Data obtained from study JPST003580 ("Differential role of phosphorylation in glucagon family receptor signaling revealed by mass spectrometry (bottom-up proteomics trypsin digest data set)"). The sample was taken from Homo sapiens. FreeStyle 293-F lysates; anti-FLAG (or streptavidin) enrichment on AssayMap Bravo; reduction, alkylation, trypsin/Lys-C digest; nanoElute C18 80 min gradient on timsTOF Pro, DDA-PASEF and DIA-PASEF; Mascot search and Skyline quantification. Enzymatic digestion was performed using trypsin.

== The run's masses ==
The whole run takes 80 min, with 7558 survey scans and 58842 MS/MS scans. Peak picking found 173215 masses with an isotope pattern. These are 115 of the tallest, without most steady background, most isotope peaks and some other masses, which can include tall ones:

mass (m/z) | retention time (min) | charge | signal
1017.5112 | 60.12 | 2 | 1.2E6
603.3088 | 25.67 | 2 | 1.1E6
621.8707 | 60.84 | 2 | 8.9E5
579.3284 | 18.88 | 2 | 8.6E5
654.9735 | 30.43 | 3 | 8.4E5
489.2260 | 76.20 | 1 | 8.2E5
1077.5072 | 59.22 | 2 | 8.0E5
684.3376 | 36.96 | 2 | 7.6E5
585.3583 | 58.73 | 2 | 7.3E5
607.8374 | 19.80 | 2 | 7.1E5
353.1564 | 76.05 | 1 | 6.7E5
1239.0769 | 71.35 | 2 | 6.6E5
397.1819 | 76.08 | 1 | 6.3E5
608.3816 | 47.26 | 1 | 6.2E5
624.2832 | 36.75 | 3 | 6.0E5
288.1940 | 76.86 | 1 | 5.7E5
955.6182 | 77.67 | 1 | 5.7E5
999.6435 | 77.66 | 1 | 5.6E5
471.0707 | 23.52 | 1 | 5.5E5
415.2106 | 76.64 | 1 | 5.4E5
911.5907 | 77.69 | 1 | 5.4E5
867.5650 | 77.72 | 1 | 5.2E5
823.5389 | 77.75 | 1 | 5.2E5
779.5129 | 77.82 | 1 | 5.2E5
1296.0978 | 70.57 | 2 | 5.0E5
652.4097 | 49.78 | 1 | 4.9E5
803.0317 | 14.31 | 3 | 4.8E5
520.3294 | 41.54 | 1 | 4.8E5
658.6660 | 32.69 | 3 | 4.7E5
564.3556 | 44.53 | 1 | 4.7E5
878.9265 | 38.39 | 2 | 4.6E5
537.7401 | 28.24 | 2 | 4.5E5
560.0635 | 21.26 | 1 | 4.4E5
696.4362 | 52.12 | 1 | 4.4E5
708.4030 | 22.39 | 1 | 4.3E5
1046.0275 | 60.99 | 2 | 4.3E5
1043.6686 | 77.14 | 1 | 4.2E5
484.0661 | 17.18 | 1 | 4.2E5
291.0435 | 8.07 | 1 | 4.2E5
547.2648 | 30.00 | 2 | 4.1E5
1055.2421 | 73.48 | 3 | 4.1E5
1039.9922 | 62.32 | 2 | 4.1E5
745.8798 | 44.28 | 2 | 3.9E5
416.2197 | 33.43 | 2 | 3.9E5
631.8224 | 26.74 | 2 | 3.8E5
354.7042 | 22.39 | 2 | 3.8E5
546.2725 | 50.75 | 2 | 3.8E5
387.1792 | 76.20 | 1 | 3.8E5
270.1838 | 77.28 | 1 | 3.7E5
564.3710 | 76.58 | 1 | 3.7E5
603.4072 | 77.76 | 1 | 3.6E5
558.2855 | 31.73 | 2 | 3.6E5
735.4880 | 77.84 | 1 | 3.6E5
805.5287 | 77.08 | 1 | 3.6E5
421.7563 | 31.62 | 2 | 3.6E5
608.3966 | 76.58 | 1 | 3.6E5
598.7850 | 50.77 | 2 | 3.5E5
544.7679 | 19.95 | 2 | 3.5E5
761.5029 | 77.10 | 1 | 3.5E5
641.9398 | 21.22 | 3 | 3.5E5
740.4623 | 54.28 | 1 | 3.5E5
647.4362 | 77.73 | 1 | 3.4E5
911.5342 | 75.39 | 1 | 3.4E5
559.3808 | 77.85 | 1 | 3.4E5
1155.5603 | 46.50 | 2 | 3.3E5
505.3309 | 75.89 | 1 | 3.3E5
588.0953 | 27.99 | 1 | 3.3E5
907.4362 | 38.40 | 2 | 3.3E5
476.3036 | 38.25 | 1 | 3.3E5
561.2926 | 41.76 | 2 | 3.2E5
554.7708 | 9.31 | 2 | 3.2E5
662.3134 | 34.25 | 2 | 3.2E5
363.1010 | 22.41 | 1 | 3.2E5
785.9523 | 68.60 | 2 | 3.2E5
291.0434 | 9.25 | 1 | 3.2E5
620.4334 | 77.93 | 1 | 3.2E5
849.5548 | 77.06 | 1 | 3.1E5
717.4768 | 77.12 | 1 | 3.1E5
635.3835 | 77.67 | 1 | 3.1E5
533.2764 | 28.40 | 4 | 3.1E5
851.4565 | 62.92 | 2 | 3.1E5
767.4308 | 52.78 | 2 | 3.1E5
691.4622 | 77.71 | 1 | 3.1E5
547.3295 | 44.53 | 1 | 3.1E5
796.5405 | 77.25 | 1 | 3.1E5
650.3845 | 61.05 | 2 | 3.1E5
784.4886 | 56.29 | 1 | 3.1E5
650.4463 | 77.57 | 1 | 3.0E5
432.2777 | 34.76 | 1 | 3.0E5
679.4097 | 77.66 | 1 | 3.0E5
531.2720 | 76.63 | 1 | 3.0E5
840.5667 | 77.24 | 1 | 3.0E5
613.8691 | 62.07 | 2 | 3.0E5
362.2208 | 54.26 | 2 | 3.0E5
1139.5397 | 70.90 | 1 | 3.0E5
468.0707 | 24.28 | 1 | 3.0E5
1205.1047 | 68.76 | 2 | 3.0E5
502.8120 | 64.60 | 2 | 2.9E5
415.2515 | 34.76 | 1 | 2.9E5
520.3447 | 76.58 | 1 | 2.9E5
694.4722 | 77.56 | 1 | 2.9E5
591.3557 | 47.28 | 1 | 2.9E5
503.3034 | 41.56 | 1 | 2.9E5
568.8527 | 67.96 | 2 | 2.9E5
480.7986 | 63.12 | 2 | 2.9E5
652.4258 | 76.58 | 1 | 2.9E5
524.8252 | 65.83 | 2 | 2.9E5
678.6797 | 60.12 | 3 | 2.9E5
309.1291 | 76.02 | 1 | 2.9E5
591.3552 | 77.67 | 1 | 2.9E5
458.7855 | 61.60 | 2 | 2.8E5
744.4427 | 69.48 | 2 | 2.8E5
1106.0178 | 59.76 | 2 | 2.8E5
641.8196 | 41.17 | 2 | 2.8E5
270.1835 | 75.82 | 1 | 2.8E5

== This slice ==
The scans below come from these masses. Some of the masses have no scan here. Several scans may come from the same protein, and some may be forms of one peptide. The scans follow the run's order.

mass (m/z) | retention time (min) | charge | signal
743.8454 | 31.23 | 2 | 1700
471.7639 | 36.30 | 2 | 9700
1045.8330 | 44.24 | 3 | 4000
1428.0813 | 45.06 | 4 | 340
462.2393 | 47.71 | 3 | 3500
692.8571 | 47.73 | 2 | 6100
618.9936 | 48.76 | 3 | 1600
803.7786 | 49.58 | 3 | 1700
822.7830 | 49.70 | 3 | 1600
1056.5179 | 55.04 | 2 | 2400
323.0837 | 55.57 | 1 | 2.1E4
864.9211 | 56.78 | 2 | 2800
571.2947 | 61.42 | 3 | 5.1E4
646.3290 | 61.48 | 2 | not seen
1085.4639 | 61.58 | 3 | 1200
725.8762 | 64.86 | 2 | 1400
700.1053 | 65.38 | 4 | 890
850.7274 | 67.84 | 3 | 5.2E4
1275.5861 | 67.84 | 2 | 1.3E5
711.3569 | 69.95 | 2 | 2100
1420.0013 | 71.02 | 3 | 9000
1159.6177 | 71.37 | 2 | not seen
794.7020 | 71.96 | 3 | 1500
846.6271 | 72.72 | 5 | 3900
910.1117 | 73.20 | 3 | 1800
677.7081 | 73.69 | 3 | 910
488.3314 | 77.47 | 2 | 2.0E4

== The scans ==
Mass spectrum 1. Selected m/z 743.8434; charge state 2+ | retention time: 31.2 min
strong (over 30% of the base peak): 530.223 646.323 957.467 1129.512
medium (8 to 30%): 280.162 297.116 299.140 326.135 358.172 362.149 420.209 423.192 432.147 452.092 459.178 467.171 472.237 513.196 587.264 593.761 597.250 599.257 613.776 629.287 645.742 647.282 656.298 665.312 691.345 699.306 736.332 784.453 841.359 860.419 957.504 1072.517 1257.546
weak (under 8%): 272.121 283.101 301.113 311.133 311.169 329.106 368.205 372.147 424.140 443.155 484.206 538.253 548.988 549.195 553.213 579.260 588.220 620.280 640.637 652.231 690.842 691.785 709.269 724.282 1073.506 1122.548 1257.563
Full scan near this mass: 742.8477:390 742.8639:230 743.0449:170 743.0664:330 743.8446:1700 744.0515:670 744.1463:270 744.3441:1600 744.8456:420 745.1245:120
ID: ASAQGDPDVPEC[+57.0215]LK
Assignment confidence: 90%
Protein: E3 ubiquitin-protein ligase UBR4 (UBR4, Q5T4S7)
Interpreted peaks: 301.113 [internal-QGD], 358.172 [b_4], 372.147 [internal-AQGD], 513.196 [b_6-NH3], 530.223 [b_6], 538.253 [internal-PDVPE], 620.280 [y_11-H2O 2+], 629.287 [y_11 2+], 646.323 [y_5], 656.298 [y_12-NH3 2+], 724.282 [b_8-H2O], 841.359 [b_9], 860.419 [y_7], 957.467 [y_8], 1072.517 [y_9], 1129.512 [y_10], 1257.563 [y_11]

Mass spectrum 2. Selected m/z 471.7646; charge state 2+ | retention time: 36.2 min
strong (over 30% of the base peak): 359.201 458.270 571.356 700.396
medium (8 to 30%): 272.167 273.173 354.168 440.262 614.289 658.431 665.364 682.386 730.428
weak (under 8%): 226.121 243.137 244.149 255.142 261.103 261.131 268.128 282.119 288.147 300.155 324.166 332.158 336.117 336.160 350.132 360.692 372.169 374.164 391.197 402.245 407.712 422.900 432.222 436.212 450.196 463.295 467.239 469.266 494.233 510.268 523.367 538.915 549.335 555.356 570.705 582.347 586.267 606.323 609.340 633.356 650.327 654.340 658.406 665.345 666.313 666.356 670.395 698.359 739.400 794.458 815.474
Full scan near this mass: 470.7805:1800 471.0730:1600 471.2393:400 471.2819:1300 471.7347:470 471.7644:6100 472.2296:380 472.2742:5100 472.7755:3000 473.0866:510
ID: ELESLVPR
Assignment confidence: 40%
Next best: ELELSVPR, probability 35%
Protein: Zinc finger MYND domain-containing protein 15 (ZMYND15, Q9H091), if the peptide is right
Interpreted peaks (best match): 243.137 [b_2], 255.142 [y_2-NH3], 272.167 [y_2], 354.168 [b_3-H2O], 372.169 [b_3], 571.356 [y_5], 682.386 [y_6-H2O], 700.396 [y_6]

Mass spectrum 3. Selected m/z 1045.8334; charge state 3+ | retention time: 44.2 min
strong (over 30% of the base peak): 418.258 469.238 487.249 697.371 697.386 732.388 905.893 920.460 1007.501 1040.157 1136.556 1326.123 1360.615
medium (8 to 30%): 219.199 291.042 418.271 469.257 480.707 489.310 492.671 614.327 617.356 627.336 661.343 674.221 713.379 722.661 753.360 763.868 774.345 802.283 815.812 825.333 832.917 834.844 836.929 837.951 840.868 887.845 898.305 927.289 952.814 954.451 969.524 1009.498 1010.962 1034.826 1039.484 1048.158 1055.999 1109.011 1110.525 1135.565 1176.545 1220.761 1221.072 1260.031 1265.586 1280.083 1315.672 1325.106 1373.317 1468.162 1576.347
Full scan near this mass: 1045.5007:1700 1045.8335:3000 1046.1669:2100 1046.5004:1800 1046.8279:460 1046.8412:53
ID: TVASQPISTQTLVEGENDEQSSTDQASAIK via the M+1 peak
Assignment confidence: 50%
Next best: TVASQPISTQTLVEGENDEQ[+0.9840]SSTDQASAIK, probability 25%; TVASQPISTQTLVEGEN[+0.9840]DEQSSTDQASAIK, probability 10%
Protein: E3 ubiquitin-protein ligase UBR4 (UBR4, Q5T4S7)
Interpreted peaks (best match): 418.271 [y_4], 469.238 [b_5-H2O], 487.249 [b_5], 489.310 [y_5], 617.356 [y_6], 697.386 [b_7], 732.388 [y_7], 920.460 [y_9], 1007.501 [y_10], 1010.962 [y_19 2+], 1039.484 [parent-H2O 3+], 1135.565 [y_11]

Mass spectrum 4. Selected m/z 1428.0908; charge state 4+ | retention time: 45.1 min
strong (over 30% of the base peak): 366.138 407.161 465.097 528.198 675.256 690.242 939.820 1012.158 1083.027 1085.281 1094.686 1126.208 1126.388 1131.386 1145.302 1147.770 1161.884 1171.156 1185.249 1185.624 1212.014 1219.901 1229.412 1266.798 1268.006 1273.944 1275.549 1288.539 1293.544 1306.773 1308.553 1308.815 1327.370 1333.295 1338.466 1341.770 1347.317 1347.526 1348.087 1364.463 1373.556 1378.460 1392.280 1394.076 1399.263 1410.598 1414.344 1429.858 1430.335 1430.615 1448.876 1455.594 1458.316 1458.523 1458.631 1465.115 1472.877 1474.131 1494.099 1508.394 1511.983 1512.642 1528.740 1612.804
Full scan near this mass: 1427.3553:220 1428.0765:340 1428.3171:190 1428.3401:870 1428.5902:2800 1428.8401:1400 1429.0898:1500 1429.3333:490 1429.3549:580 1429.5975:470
ID: none found

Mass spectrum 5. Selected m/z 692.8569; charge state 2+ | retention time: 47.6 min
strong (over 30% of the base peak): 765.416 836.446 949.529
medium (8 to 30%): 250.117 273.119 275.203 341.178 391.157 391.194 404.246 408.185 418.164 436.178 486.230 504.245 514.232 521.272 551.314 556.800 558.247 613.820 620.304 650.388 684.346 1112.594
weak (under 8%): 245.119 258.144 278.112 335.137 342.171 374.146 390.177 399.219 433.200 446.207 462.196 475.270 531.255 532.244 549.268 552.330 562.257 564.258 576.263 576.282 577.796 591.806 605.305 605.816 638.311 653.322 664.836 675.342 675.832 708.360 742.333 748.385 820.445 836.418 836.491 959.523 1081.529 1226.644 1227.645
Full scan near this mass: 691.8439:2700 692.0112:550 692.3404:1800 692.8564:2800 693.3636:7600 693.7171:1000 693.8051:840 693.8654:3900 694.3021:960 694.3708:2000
ID: GTNYLADVFEKK
Assignment confidence: 99%
Protein: Protein S100-A7 (S100A7, P31151)
Interpreted peaks: 250.117 [internal-NY-CO], 258.144 [internal-EK], 273.119 [b_3], 275.203 [y_2], 278.112 [internal-NY], 391.194 [internal-NYL], 399.219 [internal-LADV], 404.246 [y_3], 408.185 [a_4], 418.164 [b_4-H2O], 436.178 [b_4], 475.270 [y_8 2+], 521.272 [a_5], 531.255 [b_5-H2O], 532.244 [b_5-NH3], 549.268 [b_5], 551.314 [y_4], 556.800 [y_9 2+], 605.305 [y_10-NH3 2+], 613.820 [y_10 2+], 620.304 [b_6], 650.388 [y_5], 684.346 [parent-NH3 2+], 748.385 [y_6-NH3], 765.416 [y_6], 836.446 [y_7], 949.529 [y_8], 1112.594 [y_9], 1226.644 [y_10], 1227.645 [y_10 isotope]

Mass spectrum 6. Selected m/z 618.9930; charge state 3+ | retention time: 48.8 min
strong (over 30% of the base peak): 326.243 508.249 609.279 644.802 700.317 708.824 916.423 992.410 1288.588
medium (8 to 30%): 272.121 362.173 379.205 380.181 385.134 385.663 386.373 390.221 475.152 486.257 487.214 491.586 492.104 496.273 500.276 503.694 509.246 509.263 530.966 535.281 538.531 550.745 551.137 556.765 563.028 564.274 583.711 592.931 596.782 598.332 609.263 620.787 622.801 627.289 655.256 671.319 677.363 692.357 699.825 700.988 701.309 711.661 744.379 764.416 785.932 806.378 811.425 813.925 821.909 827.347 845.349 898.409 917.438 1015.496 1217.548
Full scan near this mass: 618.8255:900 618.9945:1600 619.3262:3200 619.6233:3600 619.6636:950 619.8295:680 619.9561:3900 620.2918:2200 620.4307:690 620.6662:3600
ID: VILIQASDVGDVHEGFR
Assignment confidence: 99%
Protein: Gasdermin-A (GSDMA, Q96QA5)
Interpreted peaks: 272.121 [internal-DVG], 326.243 [b_3], 379.205 [y_3], 508.249 [y_4], 609.279 [y_11 2+], 644.802 [y_12 2+], 699.825 [y_13-H2O 2+], 700.317 [y_13-NH3 2+], 708.824 [y_13 2+], 744.379 [y_6], 821.909 [y_15 2+], 898.409 [y_8-H2O], 916.423 [y_8], 1015.496 [y_9], 1217.548 [y_11], 1288.588 [y_12]

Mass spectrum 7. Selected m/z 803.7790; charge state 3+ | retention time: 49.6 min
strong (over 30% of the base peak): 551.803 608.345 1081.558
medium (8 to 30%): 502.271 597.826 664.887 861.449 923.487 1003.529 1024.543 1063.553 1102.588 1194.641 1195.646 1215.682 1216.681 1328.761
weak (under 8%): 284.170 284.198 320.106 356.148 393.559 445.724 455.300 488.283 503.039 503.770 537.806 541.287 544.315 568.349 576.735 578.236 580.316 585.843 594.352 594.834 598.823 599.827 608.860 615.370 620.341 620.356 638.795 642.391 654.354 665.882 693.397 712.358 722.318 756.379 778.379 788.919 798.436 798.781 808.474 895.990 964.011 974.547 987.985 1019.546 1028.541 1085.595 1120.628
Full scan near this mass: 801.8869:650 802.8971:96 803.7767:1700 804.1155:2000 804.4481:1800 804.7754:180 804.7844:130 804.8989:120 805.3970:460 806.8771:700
ID: GLAIQHPGTQVLIGTDSIPNLHK
Assignment confidence: 99%
Protein: E3 ubiquitin-protein ligase UBR4 (UBR4, Q5T4S7)
Interpreted peaks: 284.170 [y_2], 284.198 [internal-LIG], 502.271 [b_10 2+], 503.770 [y_9-H2O 2+], 541.287 [y_10 2+], 551.803 [b_11 2+], 597.826 [y_11 2+], 599.827 [b_12-NH3 2+], 608.345 [y_5], 620.356 [b_6], 664.887 [b_13 2+], 693.397 [b_14 2+], 808.474 [y_7], 923.487 [y_8], 964.011 [y_18 2+], 1003.529 [b_10], 1019.546 [y_19-NH3 2+], 1024.543 [y_9], 1063.553 [y_10-H2O], 1081.558 [y_10], 1085.595 [b_11-NH3], 1102.588 [b_11], 1194.641 [y_11], 1195.646 [y_11 isotope], 1215.682 [b_12], 1328.761 [b_13]

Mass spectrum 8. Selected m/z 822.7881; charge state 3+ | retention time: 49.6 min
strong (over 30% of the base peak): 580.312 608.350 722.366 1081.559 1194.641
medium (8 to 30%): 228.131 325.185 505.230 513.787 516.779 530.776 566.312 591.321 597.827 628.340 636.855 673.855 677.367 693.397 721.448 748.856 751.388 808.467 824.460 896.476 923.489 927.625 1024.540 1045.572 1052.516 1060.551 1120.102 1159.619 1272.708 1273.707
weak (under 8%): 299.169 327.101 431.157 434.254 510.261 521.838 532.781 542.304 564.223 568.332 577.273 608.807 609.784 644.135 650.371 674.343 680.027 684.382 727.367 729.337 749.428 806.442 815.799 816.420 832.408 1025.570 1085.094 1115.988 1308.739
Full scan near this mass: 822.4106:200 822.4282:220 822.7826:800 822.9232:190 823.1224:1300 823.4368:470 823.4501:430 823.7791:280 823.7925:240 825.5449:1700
ID: [+57.0215]-GLAIQHPGTQVLIGTDSIPNLHK
Assignment confidence: 45%
Protein: E3 ubiquitin-protein ligase UBR4 (UBR4, Q5T4S7), if the peptide is right
Interpreted peaks: 228.131 [b_2], 299.169 [b_3], 325.185 [internal-IPN], 530.776 [b_10 2+], 580.312 [b_11 2+], 591.321 [y_5-NH3], 597.827 [y_11 2+], 608.350 [y_5], 628.340 [b_12-NH3 2+], 636.855 [b_12 2+], 677.367 [b_6], 684.382 [b_13-H2O 2+], 693.397 [b_13 2+], 808.467 [y_7], 923.489 [y_8], 1024.540 [y_9], 1060.551 [b_10], 1081.559 [y_10], 1120.102 [y_21 2+], 1159.619 [b_11], 1194.641 [y_11], 1272.708 [b_12], 1273.707 [b_12 isotope]

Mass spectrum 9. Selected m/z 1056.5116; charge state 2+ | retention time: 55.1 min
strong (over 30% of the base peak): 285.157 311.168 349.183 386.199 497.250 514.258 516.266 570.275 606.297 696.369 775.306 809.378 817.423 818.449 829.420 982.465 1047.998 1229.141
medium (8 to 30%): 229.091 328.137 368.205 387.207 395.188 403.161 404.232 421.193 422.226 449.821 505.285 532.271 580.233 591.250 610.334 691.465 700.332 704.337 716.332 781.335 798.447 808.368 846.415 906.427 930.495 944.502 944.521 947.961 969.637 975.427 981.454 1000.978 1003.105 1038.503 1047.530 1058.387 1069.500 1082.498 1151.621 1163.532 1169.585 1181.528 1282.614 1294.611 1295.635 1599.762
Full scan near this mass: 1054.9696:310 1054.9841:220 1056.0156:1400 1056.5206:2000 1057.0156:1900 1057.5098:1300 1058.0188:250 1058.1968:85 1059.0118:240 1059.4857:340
ID: no reliable match

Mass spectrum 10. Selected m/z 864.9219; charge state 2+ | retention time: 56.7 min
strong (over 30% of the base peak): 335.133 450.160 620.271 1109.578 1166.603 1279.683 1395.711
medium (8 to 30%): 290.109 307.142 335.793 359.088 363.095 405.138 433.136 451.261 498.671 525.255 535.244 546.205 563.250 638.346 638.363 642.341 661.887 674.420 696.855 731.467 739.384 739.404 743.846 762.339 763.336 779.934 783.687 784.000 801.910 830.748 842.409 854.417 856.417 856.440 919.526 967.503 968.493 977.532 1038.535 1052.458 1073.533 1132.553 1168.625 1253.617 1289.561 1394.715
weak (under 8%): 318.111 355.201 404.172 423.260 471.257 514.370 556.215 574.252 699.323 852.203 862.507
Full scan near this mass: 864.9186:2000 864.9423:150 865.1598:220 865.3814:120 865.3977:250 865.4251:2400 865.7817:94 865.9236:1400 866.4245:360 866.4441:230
ID: [+57.0215]-NYDIGAALDTIQYSK
Assignment confidence: 70%
Protein: Sequestosome-1 (SQSTM1, Q13501), if the peptide is right
Interpreted peaks: 307.142 [a_2], 318.111 [b_2-NH3], 335.133 [b_2], 433.136 [b_3-NH3], 450.160 [b_3], 563.250 [b_4], 620.271 [b_5], 638.346 [y_5], 739.404 [y_6], 762.339 [b_7], 854.417 [y_7], 856.417 [parent-NH3 2+], 967.503 [y_8], 1038.535 [y_9], 1109.578 [y_10], 1166.603 [y_11], 1279.683 [y_12], 1394.715 [y_13]

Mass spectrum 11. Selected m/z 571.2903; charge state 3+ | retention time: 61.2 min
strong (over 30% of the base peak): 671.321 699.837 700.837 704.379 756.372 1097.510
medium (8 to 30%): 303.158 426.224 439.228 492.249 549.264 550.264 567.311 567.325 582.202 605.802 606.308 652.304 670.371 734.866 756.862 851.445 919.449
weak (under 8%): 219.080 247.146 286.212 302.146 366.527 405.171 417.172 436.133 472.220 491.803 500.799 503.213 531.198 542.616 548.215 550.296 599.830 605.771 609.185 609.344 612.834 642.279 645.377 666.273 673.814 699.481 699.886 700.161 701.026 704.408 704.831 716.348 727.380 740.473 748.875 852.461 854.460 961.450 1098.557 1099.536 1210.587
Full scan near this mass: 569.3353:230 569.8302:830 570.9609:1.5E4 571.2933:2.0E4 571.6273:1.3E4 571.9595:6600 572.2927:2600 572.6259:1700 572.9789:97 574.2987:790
ID: SIIGMIDMFHKYTR
Assignment confidence: 99%
Protein: Protein S100-A7 (S100A7, P31151)
Interpreted peaks: 286.212 [a_3], 426.224 [y_6 2+], 439.228 [y_3], 531.198 [internal-DMFH], 549.264 [y_8 2+], 550.296 [y_4-NH3], 567.325 [y_4], 605.802 [y_9 2+], 606.308 [y_9 2+ isotope], 671.321 [y_10 2+], 699.837 [y_11 2+], 704.379 [y_5], 756.372 [y_12 2+], 851.445 [y_6], 1097.510 [y_8], 1210.587 [y_9]

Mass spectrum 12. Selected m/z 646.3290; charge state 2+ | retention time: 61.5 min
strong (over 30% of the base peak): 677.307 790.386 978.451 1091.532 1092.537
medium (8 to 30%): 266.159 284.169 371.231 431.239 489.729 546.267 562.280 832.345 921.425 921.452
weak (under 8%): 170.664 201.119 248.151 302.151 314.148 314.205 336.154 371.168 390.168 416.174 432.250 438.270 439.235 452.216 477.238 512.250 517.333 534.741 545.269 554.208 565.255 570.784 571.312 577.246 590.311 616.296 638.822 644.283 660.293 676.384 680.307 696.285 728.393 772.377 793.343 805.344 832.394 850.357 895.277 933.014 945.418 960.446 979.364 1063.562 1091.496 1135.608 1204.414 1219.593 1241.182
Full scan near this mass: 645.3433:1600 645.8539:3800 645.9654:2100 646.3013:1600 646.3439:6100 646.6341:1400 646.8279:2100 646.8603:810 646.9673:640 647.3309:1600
Compared with scan 11, the neutral mass is about 420.21 Da lighter. Moved by the same mass, divided by the ion's charge: scan 11's y_5 to 284.169 (y_2 here), y_6 to 431.239 (y_3 here), y_8 to 677.307 (y_5 here), y_9 to 790.386 (y_6 here), y_11 2+ to 489.729 (y_8 2+ here).
ID: SIIGMIDMFHK
Assignment confidence: 99%
Protein: Protein S100-A7 (S100A7, P31151) (or a close relative)
Interpreted peaks: 266.159 [y_2-H2O], 284.169 [y_2], 302.151 [internal-IGM], 314.205 [b_3], 371.231 [b_4], 416.174 [internal-MFH], 431.239 [y_3], 452.216 [y_7-H2O 2+], 489.729 [y_8 2+], 546.267 [y_9 2+], 562.280 [y_4], 660.293 [y_5-NH3], 677.307 [y_5], 772.377 [y_6-H2O], 790.386 [y_6], 921.425 [y_7], 960.446 [y_8-H2O], 978.451 [y_8], 1091.532 [y_9], 1092.537 [y_9 isotope]

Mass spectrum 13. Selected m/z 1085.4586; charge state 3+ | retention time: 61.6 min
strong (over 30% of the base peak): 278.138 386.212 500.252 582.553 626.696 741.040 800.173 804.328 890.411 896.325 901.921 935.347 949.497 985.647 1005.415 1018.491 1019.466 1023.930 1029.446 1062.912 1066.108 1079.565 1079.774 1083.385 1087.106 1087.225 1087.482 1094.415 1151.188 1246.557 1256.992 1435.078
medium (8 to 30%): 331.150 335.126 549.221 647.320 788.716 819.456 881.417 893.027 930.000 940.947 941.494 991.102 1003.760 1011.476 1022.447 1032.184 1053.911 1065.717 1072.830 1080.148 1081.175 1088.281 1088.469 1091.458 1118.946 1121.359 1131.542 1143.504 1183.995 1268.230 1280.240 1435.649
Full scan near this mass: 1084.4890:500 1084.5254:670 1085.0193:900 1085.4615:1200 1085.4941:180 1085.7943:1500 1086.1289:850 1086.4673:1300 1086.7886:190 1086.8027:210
ID: IDDDDDERENFEITDWDLQNEFNPNR
Assignment confidence: 90%
Protein: Tuftelin-interacting protein 11 (TFIP11, Q9UBB9)
Interpreted peaks: 386.212 [y_3], 500.252 [y_4], 647.320 [y_5], 881.417 [y_14 2+], 890.411 [y_7], 1019.466 [y_16 2+], 1053.911 [b_17-NH3 2+], 1079.774 [parent-NH3 3+], 1118.946 [b_18 2+], 1131.542 [y_9], 1246.557 [y_10], 1435.078 [b_23 2+]

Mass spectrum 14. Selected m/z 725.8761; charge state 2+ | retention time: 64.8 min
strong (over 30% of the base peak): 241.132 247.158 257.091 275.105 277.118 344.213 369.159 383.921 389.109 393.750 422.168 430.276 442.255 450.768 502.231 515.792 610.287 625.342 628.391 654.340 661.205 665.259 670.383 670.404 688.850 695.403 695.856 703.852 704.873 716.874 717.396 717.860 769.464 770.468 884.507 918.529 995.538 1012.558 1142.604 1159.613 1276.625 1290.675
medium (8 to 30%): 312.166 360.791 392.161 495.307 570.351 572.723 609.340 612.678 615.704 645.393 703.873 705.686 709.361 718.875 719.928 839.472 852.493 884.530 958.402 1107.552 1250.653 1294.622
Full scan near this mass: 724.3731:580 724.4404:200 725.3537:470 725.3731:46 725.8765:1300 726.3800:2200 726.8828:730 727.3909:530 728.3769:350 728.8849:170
ID: [+42.0106]-TMFENVTRALAR
Assignment confidence: 99%
Protein: Gasdermin-A (GSDMA, Q96QA5)
Interpreted peaks: 257.091 [b_2-H2O], 275.105 [b_2], 344.213 [y_6 2+], 393.750 [y_7 2+], 422.168 [b_3], 430.276 [y_4], 442.255 [y_8-NH3 2+], 450.768 [y_8 2+], 502.231 [b_8-H2O 2+], 654.340 [y_11 2+], 665.259 [b_5], 670.404 [y_6-NH3], 716.874 [parent-H2O 2+], 769.464 [y_7-NH3], 1012.558 [y_9-NH3], 1159.613 [y_10-NH3], 1276.625 [b_11], 1290.675 [y_11-NH3]

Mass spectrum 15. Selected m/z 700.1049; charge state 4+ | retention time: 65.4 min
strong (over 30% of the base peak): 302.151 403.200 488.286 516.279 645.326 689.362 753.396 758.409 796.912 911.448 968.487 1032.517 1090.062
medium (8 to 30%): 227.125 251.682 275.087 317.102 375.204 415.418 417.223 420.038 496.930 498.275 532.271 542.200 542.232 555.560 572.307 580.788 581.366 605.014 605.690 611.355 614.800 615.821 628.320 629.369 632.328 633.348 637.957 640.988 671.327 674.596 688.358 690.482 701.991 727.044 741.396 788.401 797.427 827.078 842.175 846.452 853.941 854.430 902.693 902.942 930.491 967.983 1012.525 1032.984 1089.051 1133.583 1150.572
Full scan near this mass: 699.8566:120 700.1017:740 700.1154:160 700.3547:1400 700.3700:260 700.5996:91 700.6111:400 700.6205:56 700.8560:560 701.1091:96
ID: ITGMLLEIDNSELLHM[+57.0215]LESPESLR
Assignment confidence: 20%
Next best: ITGMLLEIDNSELLH[+57.0215]MLESPESLR, probability 15%
Protein: Polyadenylate-binding protein 1 (PABPC1, P11940) (or a close relative), if the peptide is right
Interpreted peaks (best match): 302.151 [internal-GML], 375.204 [a_4], 403.200 [b_4], 488.286 [a_5], 498.275 [b_5-H2O], 516.279 [b_5], 611.355 [b_6-H2O], 628.320 [y_10 2+], 629.369 [b_6], 671.327 [y_6-NH3], 688.358 [y_6], 741.396 [y_12 2+], 758.409 [b_7], 796.912 [y_13-H2O 2+], 930.491 [y_8], 1090.062 [b_19-H2O 2+]

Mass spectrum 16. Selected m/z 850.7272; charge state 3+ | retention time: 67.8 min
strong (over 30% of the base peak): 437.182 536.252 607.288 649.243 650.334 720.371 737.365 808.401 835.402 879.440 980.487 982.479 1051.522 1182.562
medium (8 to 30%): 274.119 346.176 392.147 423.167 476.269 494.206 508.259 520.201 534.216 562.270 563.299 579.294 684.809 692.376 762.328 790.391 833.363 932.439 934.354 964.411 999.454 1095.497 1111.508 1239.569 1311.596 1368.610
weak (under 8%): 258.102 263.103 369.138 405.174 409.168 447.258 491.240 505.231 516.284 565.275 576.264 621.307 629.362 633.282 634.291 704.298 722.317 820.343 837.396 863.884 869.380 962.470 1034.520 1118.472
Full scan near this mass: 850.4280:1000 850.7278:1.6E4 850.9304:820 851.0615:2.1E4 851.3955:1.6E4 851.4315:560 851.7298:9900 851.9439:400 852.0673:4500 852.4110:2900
ID: LC[+57.0215]YVALDFEQEMATAASSSSLEK
Assignment confidence: 99%
Protein: Actin, cytoplasmic 2 (ACTG1, P63261) (or a close relative)
Interpreted peaks: 263.103 [internal-DF], 274.119 [b_2], 405.174 [internal-FEQ], 423.167 [internal-C[+57.0215]YV], 437.182 [b_3], 447.258 [internal-YVAL], 476.269 [y_4], 494.206 [internal-C[+57.0215]YVA], 505.231 [internal-LDFE], 508.259 [a_4], 520.201 [internal-DFEQ], 534.216 [internal-FEQE], 536.252 [b_4], 563.299 [y_5], 579.294 [a_5], 607.288 [b_5], 650.334 [y_6], 692.376 [a_6], 720.371 [b_6], 737.365 [y_7], 790.391 [y_8-H2O], 808.401 [y_8], 835.402 [b_7], 879.440 [y_9], 962.470 [y_10-H2O], 980.487 [y_10], 999.454 [y_19-NH3 2+], 1051.522 [y_11], 1111.508 [b_9], 1182.562 [y_12], 1239.569 [b_10], 1311.596 [y_13], 1368.610 [b_11]

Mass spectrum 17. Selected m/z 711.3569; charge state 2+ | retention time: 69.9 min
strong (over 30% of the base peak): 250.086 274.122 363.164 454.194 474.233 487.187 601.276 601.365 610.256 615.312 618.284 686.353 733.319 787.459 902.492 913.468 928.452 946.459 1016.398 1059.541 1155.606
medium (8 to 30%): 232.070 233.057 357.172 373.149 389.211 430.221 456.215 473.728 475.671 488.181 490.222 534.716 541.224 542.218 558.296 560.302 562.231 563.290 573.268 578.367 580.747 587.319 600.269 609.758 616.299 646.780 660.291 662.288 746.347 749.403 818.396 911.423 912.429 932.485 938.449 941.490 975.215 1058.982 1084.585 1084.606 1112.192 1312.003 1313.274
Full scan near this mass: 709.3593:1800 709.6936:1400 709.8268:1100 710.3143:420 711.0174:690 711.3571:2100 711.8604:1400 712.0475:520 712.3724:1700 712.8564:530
ID: IQFNDLQSLLC[+57.0215]A
Assignment confidence: 99%
Protein: Importin subunit beta-1 (KPNB1, Q14974)
Interpreted peaks: 250.086 [y_2], 357.172 [internal-DLQ], 363.164 [y_3], 389.211 [b_3], 474.233 [internal-SLLC[+57.0215]], 563.290 [y_5], 600.269 [b_5-H2O], 618.284 [b_5], 928.452 [b_8-H2O], 946.459 [b_8], 1059.541 [b_9], 1155.606 [b_10-NH3]

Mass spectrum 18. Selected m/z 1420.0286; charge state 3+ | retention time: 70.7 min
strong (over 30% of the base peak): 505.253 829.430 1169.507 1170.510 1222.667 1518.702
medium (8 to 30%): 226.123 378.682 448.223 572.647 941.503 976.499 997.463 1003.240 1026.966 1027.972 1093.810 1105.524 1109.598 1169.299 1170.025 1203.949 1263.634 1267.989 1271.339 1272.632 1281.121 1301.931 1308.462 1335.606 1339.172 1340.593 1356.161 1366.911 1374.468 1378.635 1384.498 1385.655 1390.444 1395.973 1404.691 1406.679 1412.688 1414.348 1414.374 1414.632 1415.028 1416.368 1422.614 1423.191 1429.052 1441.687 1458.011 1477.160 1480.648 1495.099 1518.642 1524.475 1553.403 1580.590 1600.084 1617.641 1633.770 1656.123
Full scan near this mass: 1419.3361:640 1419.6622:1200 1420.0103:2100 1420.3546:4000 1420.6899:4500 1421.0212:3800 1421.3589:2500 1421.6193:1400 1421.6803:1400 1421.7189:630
ID: ANTLGPTLVQNLPSSVQTVC[+57.0215]ESWNNINTNEFPNIGSWR
Assignment confidence: 60%
Protein: E3 ubiquitin-protein ligase UBR4 (UBR4, Q5T4S7), if the peptide is right
Interpreted peaks: 448.223 [y_3], 505.253 [y_4], 829.430 [y_7], 976.499 [y_8], 1105.524 [y_9], 1109.598 [b_11], 1169.507 [y_19 2+], 1222.667 [b_12], 1414.348 [parent-NH3 3+], 1518.702 [y_26 2+]

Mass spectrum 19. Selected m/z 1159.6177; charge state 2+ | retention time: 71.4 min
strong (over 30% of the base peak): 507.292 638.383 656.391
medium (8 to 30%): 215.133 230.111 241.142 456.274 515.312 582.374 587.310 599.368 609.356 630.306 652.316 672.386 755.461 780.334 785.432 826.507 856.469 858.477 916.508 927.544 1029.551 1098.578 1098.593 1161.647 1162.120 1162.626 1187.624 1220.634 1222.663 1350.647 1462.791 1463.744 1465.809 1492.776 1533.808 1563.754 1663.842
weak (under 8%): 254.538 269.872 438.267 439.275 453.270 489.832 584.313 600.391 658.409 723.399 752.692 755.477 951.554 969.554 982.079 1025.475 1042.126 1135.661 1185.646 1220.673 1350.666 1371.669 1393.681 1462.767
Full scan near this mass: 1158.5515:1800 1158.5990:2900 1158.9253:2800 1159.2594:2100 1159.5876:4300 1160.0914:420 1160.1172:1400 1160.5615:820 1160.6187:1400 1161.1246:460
ID: [+57.0215]-LVVSSLEALESC[+57.0215]FAVGPIIEK
Assignment confidence: 75%
Protein: E3 ubiquitin-protein ligase UBR4 (UBR4, Q5T4S7), if the peptide is right
Interpreted peaks: 438.267 [b_4-H2O], 453.270 [internal-PIIE], 456.274 [b_4], 599.368 [y_5], 638.383 [b_6-H2O], 656.391 [b_6], 755.461 [y_7], 785.432 [b_7], 826.507 [y_8], 856.469 [b_8], 951.554 [b_9-H2O], 969.554 [b_9], 1098.593 [b_10], 1185.646 [b_11], 1220.634 [y_11], 1462.767 [y_13], 1533.808 [y_14], 1563.754 [b_14]

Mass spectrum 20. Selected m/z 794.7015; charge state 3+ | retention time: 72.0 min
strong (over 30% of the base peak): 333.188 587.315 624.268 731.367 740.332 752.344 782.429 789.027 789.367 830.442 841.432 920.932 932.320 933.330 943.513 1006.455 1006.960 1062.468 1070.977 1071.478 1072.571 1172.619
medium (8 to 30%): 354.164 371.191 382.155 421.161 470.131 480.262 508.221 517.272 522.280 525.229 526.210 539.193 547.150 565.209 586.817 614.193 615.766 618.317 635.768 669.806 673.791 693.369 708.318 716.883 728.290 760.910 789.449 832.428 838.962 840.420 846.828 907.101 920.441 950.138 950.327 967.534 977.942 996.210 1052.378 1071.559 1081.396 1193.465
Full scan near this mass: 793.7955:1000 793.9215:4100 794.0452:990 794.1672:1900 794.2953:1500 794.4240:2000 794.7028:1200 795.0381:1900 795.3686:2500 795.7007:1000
ID: QLEGDC[+57.0215]C[+57.0215]SFITQLVNHFWK
Assignment confidence: 99%
Protein: E3 ubiquitin-protein ligase UBR4 (UBR4, Q5T4S7)
Interpreted peaks: 333.188 [y_2], 354.164 [b_3-NH3], 371.191 [b_3], 480.262 [y_3], 508.221 [internal-C[+57.0215]SFI], 525.229 [b_5-H2O], 526.210 [b_5-NH3], 586.817 [y_9 2+], 716.883 [y_11 2+], 731.367 [y_5], 789.027 [parent-NH3 3+], 789.367 [parent-NH3 3+ isotope], 830.442 [y_6], 840.420 [y_13 2+], 920.441 [y_14 2+], 932.320 [b_8-H2O], 933.330 [b_8-H2O isotope], 943.513 [y_7], 950.327 [b_8], 977.942 [y_15 2+], 1006.455 [y_16 2+], 1006.960 [y_16 2+ isotope], 1062.468 [y_17-NH3 2+], 1070.977 [y_17 2+], 1071.478 [y_17 2+ isotope], 1071.559 [y_8], 1172.619 [y_9], 1193.465 [b_10-NH3]

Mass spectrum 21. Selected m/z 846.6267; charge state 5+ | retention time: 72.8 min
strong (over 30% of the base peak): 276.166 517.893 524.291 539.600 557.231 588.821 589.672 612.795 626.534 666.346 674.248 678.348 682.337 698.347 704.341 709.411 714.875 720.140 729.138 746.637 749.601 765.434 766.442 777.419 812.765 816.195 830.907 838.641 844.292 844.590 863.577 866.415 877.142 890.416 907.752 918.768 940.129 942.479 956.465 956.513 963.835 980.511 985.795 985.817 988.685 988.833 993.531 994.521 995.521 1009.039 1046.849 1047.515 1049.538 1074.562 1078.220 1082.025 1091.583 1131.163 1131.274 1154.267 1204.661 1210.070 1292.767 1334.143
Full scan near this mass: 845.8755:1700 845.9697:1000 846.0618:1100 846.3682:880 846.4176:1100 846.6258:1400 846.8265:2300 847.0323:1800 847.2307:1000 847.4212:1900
ID: KYSVWIGGSILASLSTFQQMWISKQEYDESGPSIVHR via the M+1 peak
Assignment confidence: 25%
Next best: KYSVWIGGSILASLSTFQ[+0.9840]QMWISKQEYDESGPSIVHR, probability 10%; KYSVWIGGSILASLSTFQQ[+0.9840]MWISKQEYDESGPSIVHR, probability 10%
Protein: Actin, cytoplasmic 2 (ACTG1, P63261) (or a close relative), if the peptide is right
Interpreted peaks (best match): 765.434 [y_7], 766.442 [y_7 isotope], 777.419 [b_6], 866.415 [y_15 2+], 1074.562 [b_10-NH3], 1091.583 [b_10], 1204.661 [b_11]

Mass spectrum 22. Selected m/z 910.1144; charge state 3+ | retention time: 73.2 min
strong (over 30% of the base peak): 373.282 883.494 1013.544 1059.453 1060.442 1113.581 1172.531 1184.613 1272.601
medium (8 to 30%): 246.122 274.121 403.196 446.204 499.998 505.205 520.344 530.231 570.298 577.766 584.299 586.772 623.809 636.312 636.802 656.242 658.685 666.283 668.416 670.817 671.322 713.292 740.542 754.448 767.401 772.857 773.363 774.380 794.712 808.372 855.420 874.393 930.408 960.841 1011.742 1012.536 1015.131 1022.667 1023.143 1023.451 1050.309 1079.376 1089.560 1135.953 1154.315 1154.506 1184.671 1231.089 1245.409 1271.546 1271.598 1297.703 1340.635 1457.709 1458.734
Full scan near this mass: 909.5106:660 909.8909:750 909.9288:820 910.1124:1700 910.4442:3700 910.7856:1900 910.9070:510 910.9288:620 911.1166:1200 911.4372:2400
ID: HIFWSDSGELVC[+57.0215]IATEESFFILK
Assignment confidence: 99%
Protein: Coatomer subunit beta' (COPB2, P35606)
Interpreted peaks: 274.121 [internal-C[+57.0215]I], 373.282 [y_3], 446.204 [internal-C[+57.0215]IAT], 520.344 [y_4], 530.231 [b_9 2+], 577.766 [b_10-H2O 2+], 584.299 [b_4], 586.772 [b_10 2+], 636.312 [b_11 2+], 671.322 [b_5], 754.448 [y_6], 772.857 [b_13 2+], 773.363 [b_13 2+ isotope], 808.372 [b_14 2+], 883.494 [y_7], 930.408 [b_8], 1012.536 [y_8], 1013.544 [y_8 isotope], 1059.453 [b_9], 1113.581 [y_9], 1154.506 [b_10-H2O], 1172.531 [b_10], 1184.613 [y_10], 1231.089 [y_21-NH3 2+], 1271.598 [b_11], 1297.703 [y_11], 1457.709 [y_12]

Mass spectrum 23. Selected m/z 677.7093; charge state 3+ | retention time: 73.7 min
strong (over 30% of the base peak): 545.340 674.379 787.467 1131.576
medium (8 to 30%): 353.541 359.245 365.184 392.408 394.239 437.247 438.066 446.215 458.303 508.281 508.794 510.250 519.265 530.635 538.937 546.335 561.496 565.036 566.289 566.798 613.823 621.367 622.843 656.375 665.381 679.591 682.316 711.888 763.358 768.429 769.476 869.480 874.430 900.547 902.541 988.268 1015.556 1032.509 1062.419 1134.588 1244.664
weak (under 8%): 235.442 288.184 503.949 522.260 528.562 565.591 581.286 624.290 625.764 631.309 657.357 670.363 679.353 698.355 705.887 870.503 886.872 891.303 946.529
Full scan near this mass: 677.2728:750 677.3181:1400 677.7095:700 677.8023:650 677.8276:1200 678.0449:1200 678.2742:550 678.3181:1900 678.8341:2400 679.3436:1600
ID: VLHSALFTFDLIESVLAR
Assignment confidence: 99%
Protein: Glomulin (GLMN, Q92990)
Interpreted peaks: 359.245 [y_3], 394.239 [y_7 2+], 437.247 [b_4], 458.303 [y_4], 508.281 [b_5], 545.340 [y_5], 566.289 [b_10 2+], 613.823 [b_11-H2O 2+], 621.367 [b_6], 622.843 [b_11 2+], 656.375 [y_6-H2O], 657.357 [y_6-NH3], 670.363 [b_12-H2O 2+], 674.379 [y_6], 705.887 [y_12 2+], 768.429 [b_7], 787.467 [y_7], 869.480 [b_8], 900.547 [y_8], 1015.556 [y_9], 1131.576 [b_10], 1244.664 [b_11]

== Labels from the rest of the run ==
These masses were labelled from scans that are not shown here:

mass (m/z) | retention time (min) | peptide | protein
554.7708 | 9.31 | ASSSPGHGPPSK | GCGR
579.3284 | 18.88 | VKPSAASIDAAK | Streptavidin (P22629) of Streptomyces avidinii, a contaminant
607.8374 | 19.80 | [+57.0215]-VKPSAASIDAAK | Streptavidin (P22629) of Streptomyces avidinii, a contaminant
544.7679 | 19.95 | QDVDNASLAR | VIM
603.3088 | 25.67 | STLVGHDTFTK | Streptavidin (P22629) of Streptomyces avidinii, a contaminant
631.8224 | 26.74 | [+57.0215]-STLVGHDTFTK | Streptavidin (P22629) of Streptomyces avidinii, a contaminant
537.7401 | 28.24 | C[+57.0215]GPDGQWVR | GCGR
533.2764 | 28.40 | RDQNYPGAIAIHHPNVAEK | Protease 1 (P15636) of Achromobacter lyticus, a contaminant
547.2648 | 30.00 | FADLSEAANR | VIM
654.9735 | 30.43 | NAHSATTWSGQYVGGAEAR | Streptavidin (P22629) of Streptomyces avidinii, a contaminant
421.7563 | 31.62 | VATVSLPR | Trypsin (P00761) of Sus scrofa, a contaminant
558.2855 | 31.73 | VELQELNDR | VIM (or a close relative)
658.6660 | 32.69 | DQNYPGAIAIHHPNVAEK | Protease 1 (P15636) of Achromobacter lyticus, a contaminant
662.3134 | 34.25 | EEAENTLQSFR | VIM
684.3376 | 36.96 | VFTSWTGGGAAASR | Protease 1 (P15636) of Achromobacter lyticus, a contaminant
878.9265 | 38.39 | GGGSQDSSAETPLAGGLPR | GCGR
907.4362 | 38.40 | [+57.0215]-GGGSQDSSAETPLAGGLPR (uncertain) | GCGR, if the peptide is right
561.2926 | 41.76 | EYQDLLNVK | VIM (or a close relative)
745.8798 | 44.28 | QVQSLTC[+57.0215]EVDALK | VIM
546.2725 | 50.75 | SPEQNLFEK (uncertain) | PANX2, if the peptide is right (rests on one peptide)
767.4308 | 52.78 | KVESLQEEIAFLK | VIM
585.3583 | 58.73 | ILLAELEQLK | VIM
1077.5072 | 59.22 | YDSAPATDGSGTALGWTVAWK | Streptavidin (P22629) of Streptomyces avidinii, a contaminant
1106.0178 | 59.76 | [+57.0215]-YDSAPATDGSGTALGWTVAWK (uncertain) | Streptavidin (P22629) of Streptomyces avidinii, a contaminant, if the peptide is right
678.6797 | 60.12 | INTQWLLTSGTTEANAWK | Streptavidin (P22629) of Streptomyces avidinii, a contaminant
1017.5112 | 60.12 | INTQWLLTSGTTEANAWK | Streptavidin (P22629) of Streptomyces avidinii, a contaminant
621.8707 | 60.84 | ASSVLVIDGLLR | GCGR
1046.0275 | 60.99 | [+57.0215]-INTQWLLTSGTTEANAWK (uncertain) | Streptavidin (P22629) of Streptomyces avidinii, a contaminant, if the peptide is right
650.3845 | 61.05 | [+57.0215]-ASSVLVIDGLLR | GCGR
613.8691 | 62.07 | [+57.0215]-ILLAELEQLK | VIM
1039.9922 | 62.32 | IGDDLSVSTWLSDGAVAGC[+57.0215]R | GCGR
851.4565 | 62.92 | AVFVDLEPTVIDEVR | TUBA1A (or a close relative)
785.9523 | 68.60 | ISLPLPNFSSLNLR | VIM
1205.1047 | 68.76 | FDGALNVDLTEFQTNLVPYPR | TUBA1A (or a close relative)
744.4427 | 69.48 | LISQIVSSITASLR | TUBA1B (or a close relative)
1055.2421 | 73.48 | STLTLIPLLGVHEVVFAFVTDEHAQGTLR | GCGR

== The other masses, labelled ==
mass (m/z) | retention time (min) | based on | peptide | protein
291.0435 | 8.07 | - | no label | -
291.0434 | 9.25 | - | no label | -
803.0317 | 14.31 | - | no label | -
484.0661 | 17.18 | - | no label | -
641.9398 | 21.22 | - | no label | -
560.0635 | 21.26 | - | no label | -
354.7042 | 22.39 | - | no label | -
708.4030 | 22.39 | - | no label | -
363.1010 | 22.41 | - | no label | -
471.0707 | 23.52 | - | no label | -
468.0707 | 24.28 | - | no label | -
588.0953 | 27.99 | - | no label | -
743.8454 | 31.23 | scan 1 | ASAQGDPDVPEC[+57.0215]LK | UBR4
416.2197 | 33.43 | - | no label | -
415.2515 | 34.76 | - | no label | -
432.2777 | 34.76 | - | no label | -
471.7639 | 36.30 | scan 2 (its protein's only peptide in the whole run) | ELESLVPR (only a guess) | ZMYND15, if the peptide is right (rests on one peptide)
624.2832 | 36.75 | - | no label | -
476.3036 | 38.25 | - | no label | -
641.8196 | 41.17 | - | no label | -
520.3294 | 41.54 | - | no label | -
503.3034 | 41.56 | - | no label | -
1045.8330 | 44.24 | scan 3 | TVASQPISTQTLVEGENDEQSSTDQASAIK via the M+1 peak (modification uncertain) | UBR4
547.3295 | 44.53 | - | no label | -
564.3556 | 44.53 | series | likely an ethoxylated polymer, one of a series with steps of C2H4O | -
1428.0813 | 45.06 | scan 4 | no label | -
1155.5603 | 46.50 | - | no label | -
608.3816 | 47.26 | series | likely an ethoxylated polymer, one of a series with steps of C2H4O | -
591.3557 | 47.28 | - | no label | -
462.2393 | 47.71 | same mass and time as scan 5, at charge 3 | GTNYLADVFEKK | S100A7
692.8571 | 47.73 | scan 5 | GTNYLADVFEKK | S100A7
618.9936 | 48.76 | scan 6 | VILIQASDVGDVHEGFR | GSDMA
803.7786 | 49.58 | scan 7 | GLAIQHPGTQVLIGTDSIPNLHK | UBR4
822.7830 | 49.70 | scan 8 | [+57.0215]-GLAIQHPGTQVLIGTDSIPNLHK (only a guess) | UBR4, if the peptide is right
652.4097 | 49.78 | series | likely an ethoxylated polymer, one of a series with steps of C2H4O | -
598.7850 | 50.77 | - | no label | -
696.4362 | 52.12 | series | likely an ethoxylated polymer, one of a series with steps of C2H4O | -
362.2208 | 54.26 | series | likely an ethoxylated polymer, one of a series with steps of C2H4O | -
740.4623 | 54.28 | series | likely an ethoxylated polymer, one of a series with steps of C2H4O | -
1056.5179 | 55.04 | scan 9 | no label | -
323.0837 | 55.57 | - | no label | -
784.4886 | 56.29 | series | likely an ethoxylated polymer, one of a series with steps of C2H4O | -
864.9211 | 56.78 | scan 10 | [+57.0215]-NYDIGAALDTIQYSK (uncertain) | SQSTM1, if the peptide is right
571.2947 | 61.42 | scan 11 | SIIGMIDMFHKYTR | S100A7
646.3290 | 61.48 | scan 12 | SIIGMIDMFHK | S100A7 (or a close relative)
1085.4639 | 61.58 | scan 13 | IDDDDDERENFEITDWDLQNEFNPNR | TFIP11
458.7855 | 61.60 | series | likely an ethoxylated polymer, one of a series with steps of C2H4O | -
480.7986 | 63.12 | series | likely an ethoxylated polymer, one of a series with steps of C2H4O | -
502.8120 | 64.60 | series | likely an ethoxylated polymer, one of a series with steps of C2H4O | -
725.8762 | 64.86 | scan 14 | [+42.0106]-TMFENVTRALAR | GSDMA
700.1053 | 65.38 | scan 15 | ITGMLLEIDNSELLHM[+57.0215]LESPESLR (only a guess) | PABPC1 (or a close relative), if the peptide is right
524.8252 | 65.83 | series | likely an ethoxylated polymer, one of a series with steps of C2H4O | -
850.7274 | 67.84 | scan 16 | LC[+57.0215]YVALDFEQEMATAASSSSLEK | ACTG1 (or a close relative)
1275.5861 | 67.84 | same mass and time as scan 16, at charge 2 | LC[+57.0215]YVALDFEQEMATAASSSSLEK | ACTG1 (or a close relative)
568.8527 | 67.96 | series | likely an ethoxylated polymer, one of a series with steps of C2H4O | -
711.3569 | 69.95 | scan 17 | IQFNDLQSLLC[+57.0215]A | KPNB1
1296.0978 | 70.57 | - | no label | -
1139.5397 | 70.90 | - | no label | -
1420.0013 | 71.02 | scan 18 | ANTLGPTLVQNLPSSVQTVC[+57.0215]ESWNNINTNEFPNIGSWR (uncertain) | UBR4, if the peptide is right
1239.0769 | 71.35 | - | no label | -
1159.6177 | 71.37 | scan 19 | [+57.0215]-LVVSSLEALESC[+57.0215]FAVGPIIEK (uncertain) | UBR4, if the peptide is right
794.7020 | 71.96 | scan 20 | QLEGDC[+57.0215]C[+57.0215]SFITQLVNHFWK | UBR4
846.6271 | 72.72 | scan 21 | KYSVWIGGSILASLSTFQQMWISKQEYDESGPSIVHR via the M+1 peak (only a guess) | ACTG1 (or a close relative), if the peptide is right
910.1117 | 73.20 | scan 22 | HIFWSDSGELVC[+57.0215]IATEESFFILK | COPB2
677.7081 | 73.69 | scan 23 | VLHSALFTFDLIESVLAR | GLMN
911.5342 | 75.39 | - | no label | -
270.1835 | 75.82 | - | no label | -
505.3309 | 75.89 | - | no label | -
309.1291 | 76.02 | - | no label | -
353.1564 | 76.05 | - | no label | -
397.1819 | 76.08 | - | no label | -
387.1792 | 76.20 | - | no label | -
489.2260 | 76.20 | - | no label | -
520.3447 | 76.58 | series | likely an ethoxylated polymer, one of a series with steps of C2H4O | -
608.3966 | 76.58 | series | likely an ethoxylated polymer, one of a series with steps of C2H4O | -
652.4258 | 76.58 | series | likely an ethoxylated polymer, one of a series with steps of C2H4O | -
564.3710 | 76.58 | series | likely an ethoxylated polymer, one of a series with steps of C2H4O | -
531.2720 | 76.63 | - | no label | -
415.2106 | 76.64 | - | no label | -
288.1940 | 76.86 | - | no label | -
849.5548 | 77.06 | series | likely an ethoxylated polymer, one of a series with steps of C2H4O | -
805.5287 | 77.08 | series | likely an ethoxylated polymer, one of a series with steps of C2H4O | -
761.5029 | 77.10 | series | likely an ethoxylated polymer, one of a series with steps of C2H4O | -
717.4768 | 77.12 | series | likely an ethoxylated polymer, one of a series with steps of C2H4O | -
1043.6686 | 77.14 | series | likely an ethoxylated polymer, one of a series with steps of C2H4O | -
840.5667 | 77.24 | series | likely an ethoxylated polymer, one of a series with steps of C2H4O | -
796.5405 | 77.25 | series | likely an ethoxylated polymer, one of a series with steps of C2H4O | -
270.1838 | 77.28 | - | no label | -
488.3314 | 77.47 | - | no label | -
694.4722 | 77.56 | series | likely an ethoxylated polymer, one of a series with steps of C2H4O | -
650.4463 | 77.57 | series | likely an ethoxylated polymer, one of a series with steps of C2H4O | -
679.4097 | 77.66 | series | likely an ethoxylated polymer, one of a series with steps of C2H4O | -
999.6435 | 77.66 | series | likely an ethoxylated polymer, one of a series with steps of C2H4O | -
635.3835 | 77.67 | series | likely an ethoxylated polymer, one of a series with steps of C2H4O | -
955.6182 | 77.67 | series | likely an ethoxylated polymer, one of a series with steps of C2H4O | -
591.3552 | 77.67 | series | likely an ethoxylated polymer, one of a series with steps of C2H4O | -
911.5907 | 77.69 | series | likely an ethoxylated polymer, one of a series with steps of C2H4O | -
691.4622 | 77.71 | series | likely an ethoxylated polymer, one of a series with steps of C2H4O | -
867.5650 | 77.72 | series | likely an ethoxylated polymer, one of a series with steps of C2H4O | -
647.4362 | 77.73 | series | likely an ethoxylated polymer, one of a series with steps of C2H4O | -
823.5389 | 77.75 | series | likely an ethoxylated polymer, one of a series with steps of C2H4O | -
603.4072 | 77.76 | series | likely an ethoxylated polymer, one of a series with steps of C2H4O | -
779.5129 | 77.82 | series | likely an ethoxylated polymer, one of a series with steps of C2H4O | -
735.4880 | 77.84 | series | likely an ethoxylated polymer, one of a series with steps of C2H4O | -
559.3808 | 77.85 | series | likely an ethoxylated polymer, one of a series with steps of C2H4O | -
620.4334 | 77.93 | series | likely an ethoxylated polymer, one of a series with steps of C2H4O | -

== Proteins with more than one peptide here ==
- Scans 1, 3, 7 and 20: 4 peptides of E3 ubiquitin-protein ligase UBR4 (UBR4, Q5T4S7). These scans cover residues 205-234, 768-781, 2613-2631 and 4728-4750 of its 5183 residues. Scans 8, 18 and 19 may belong here too.
- Scans 5, 11 and 12: 3 peptides of Protein S100-A7 (S100A7, P31151). These scans cover residues 9-22 and 51-62 of its 101 residues. 1 of the peptides could also come from a close relative.
- Scans 6 and 14: 2 peptides of Gasdermin-A (GSDMA, Q96QA5). These scans cover residues 2-13 and 242-258 of its 445 residues.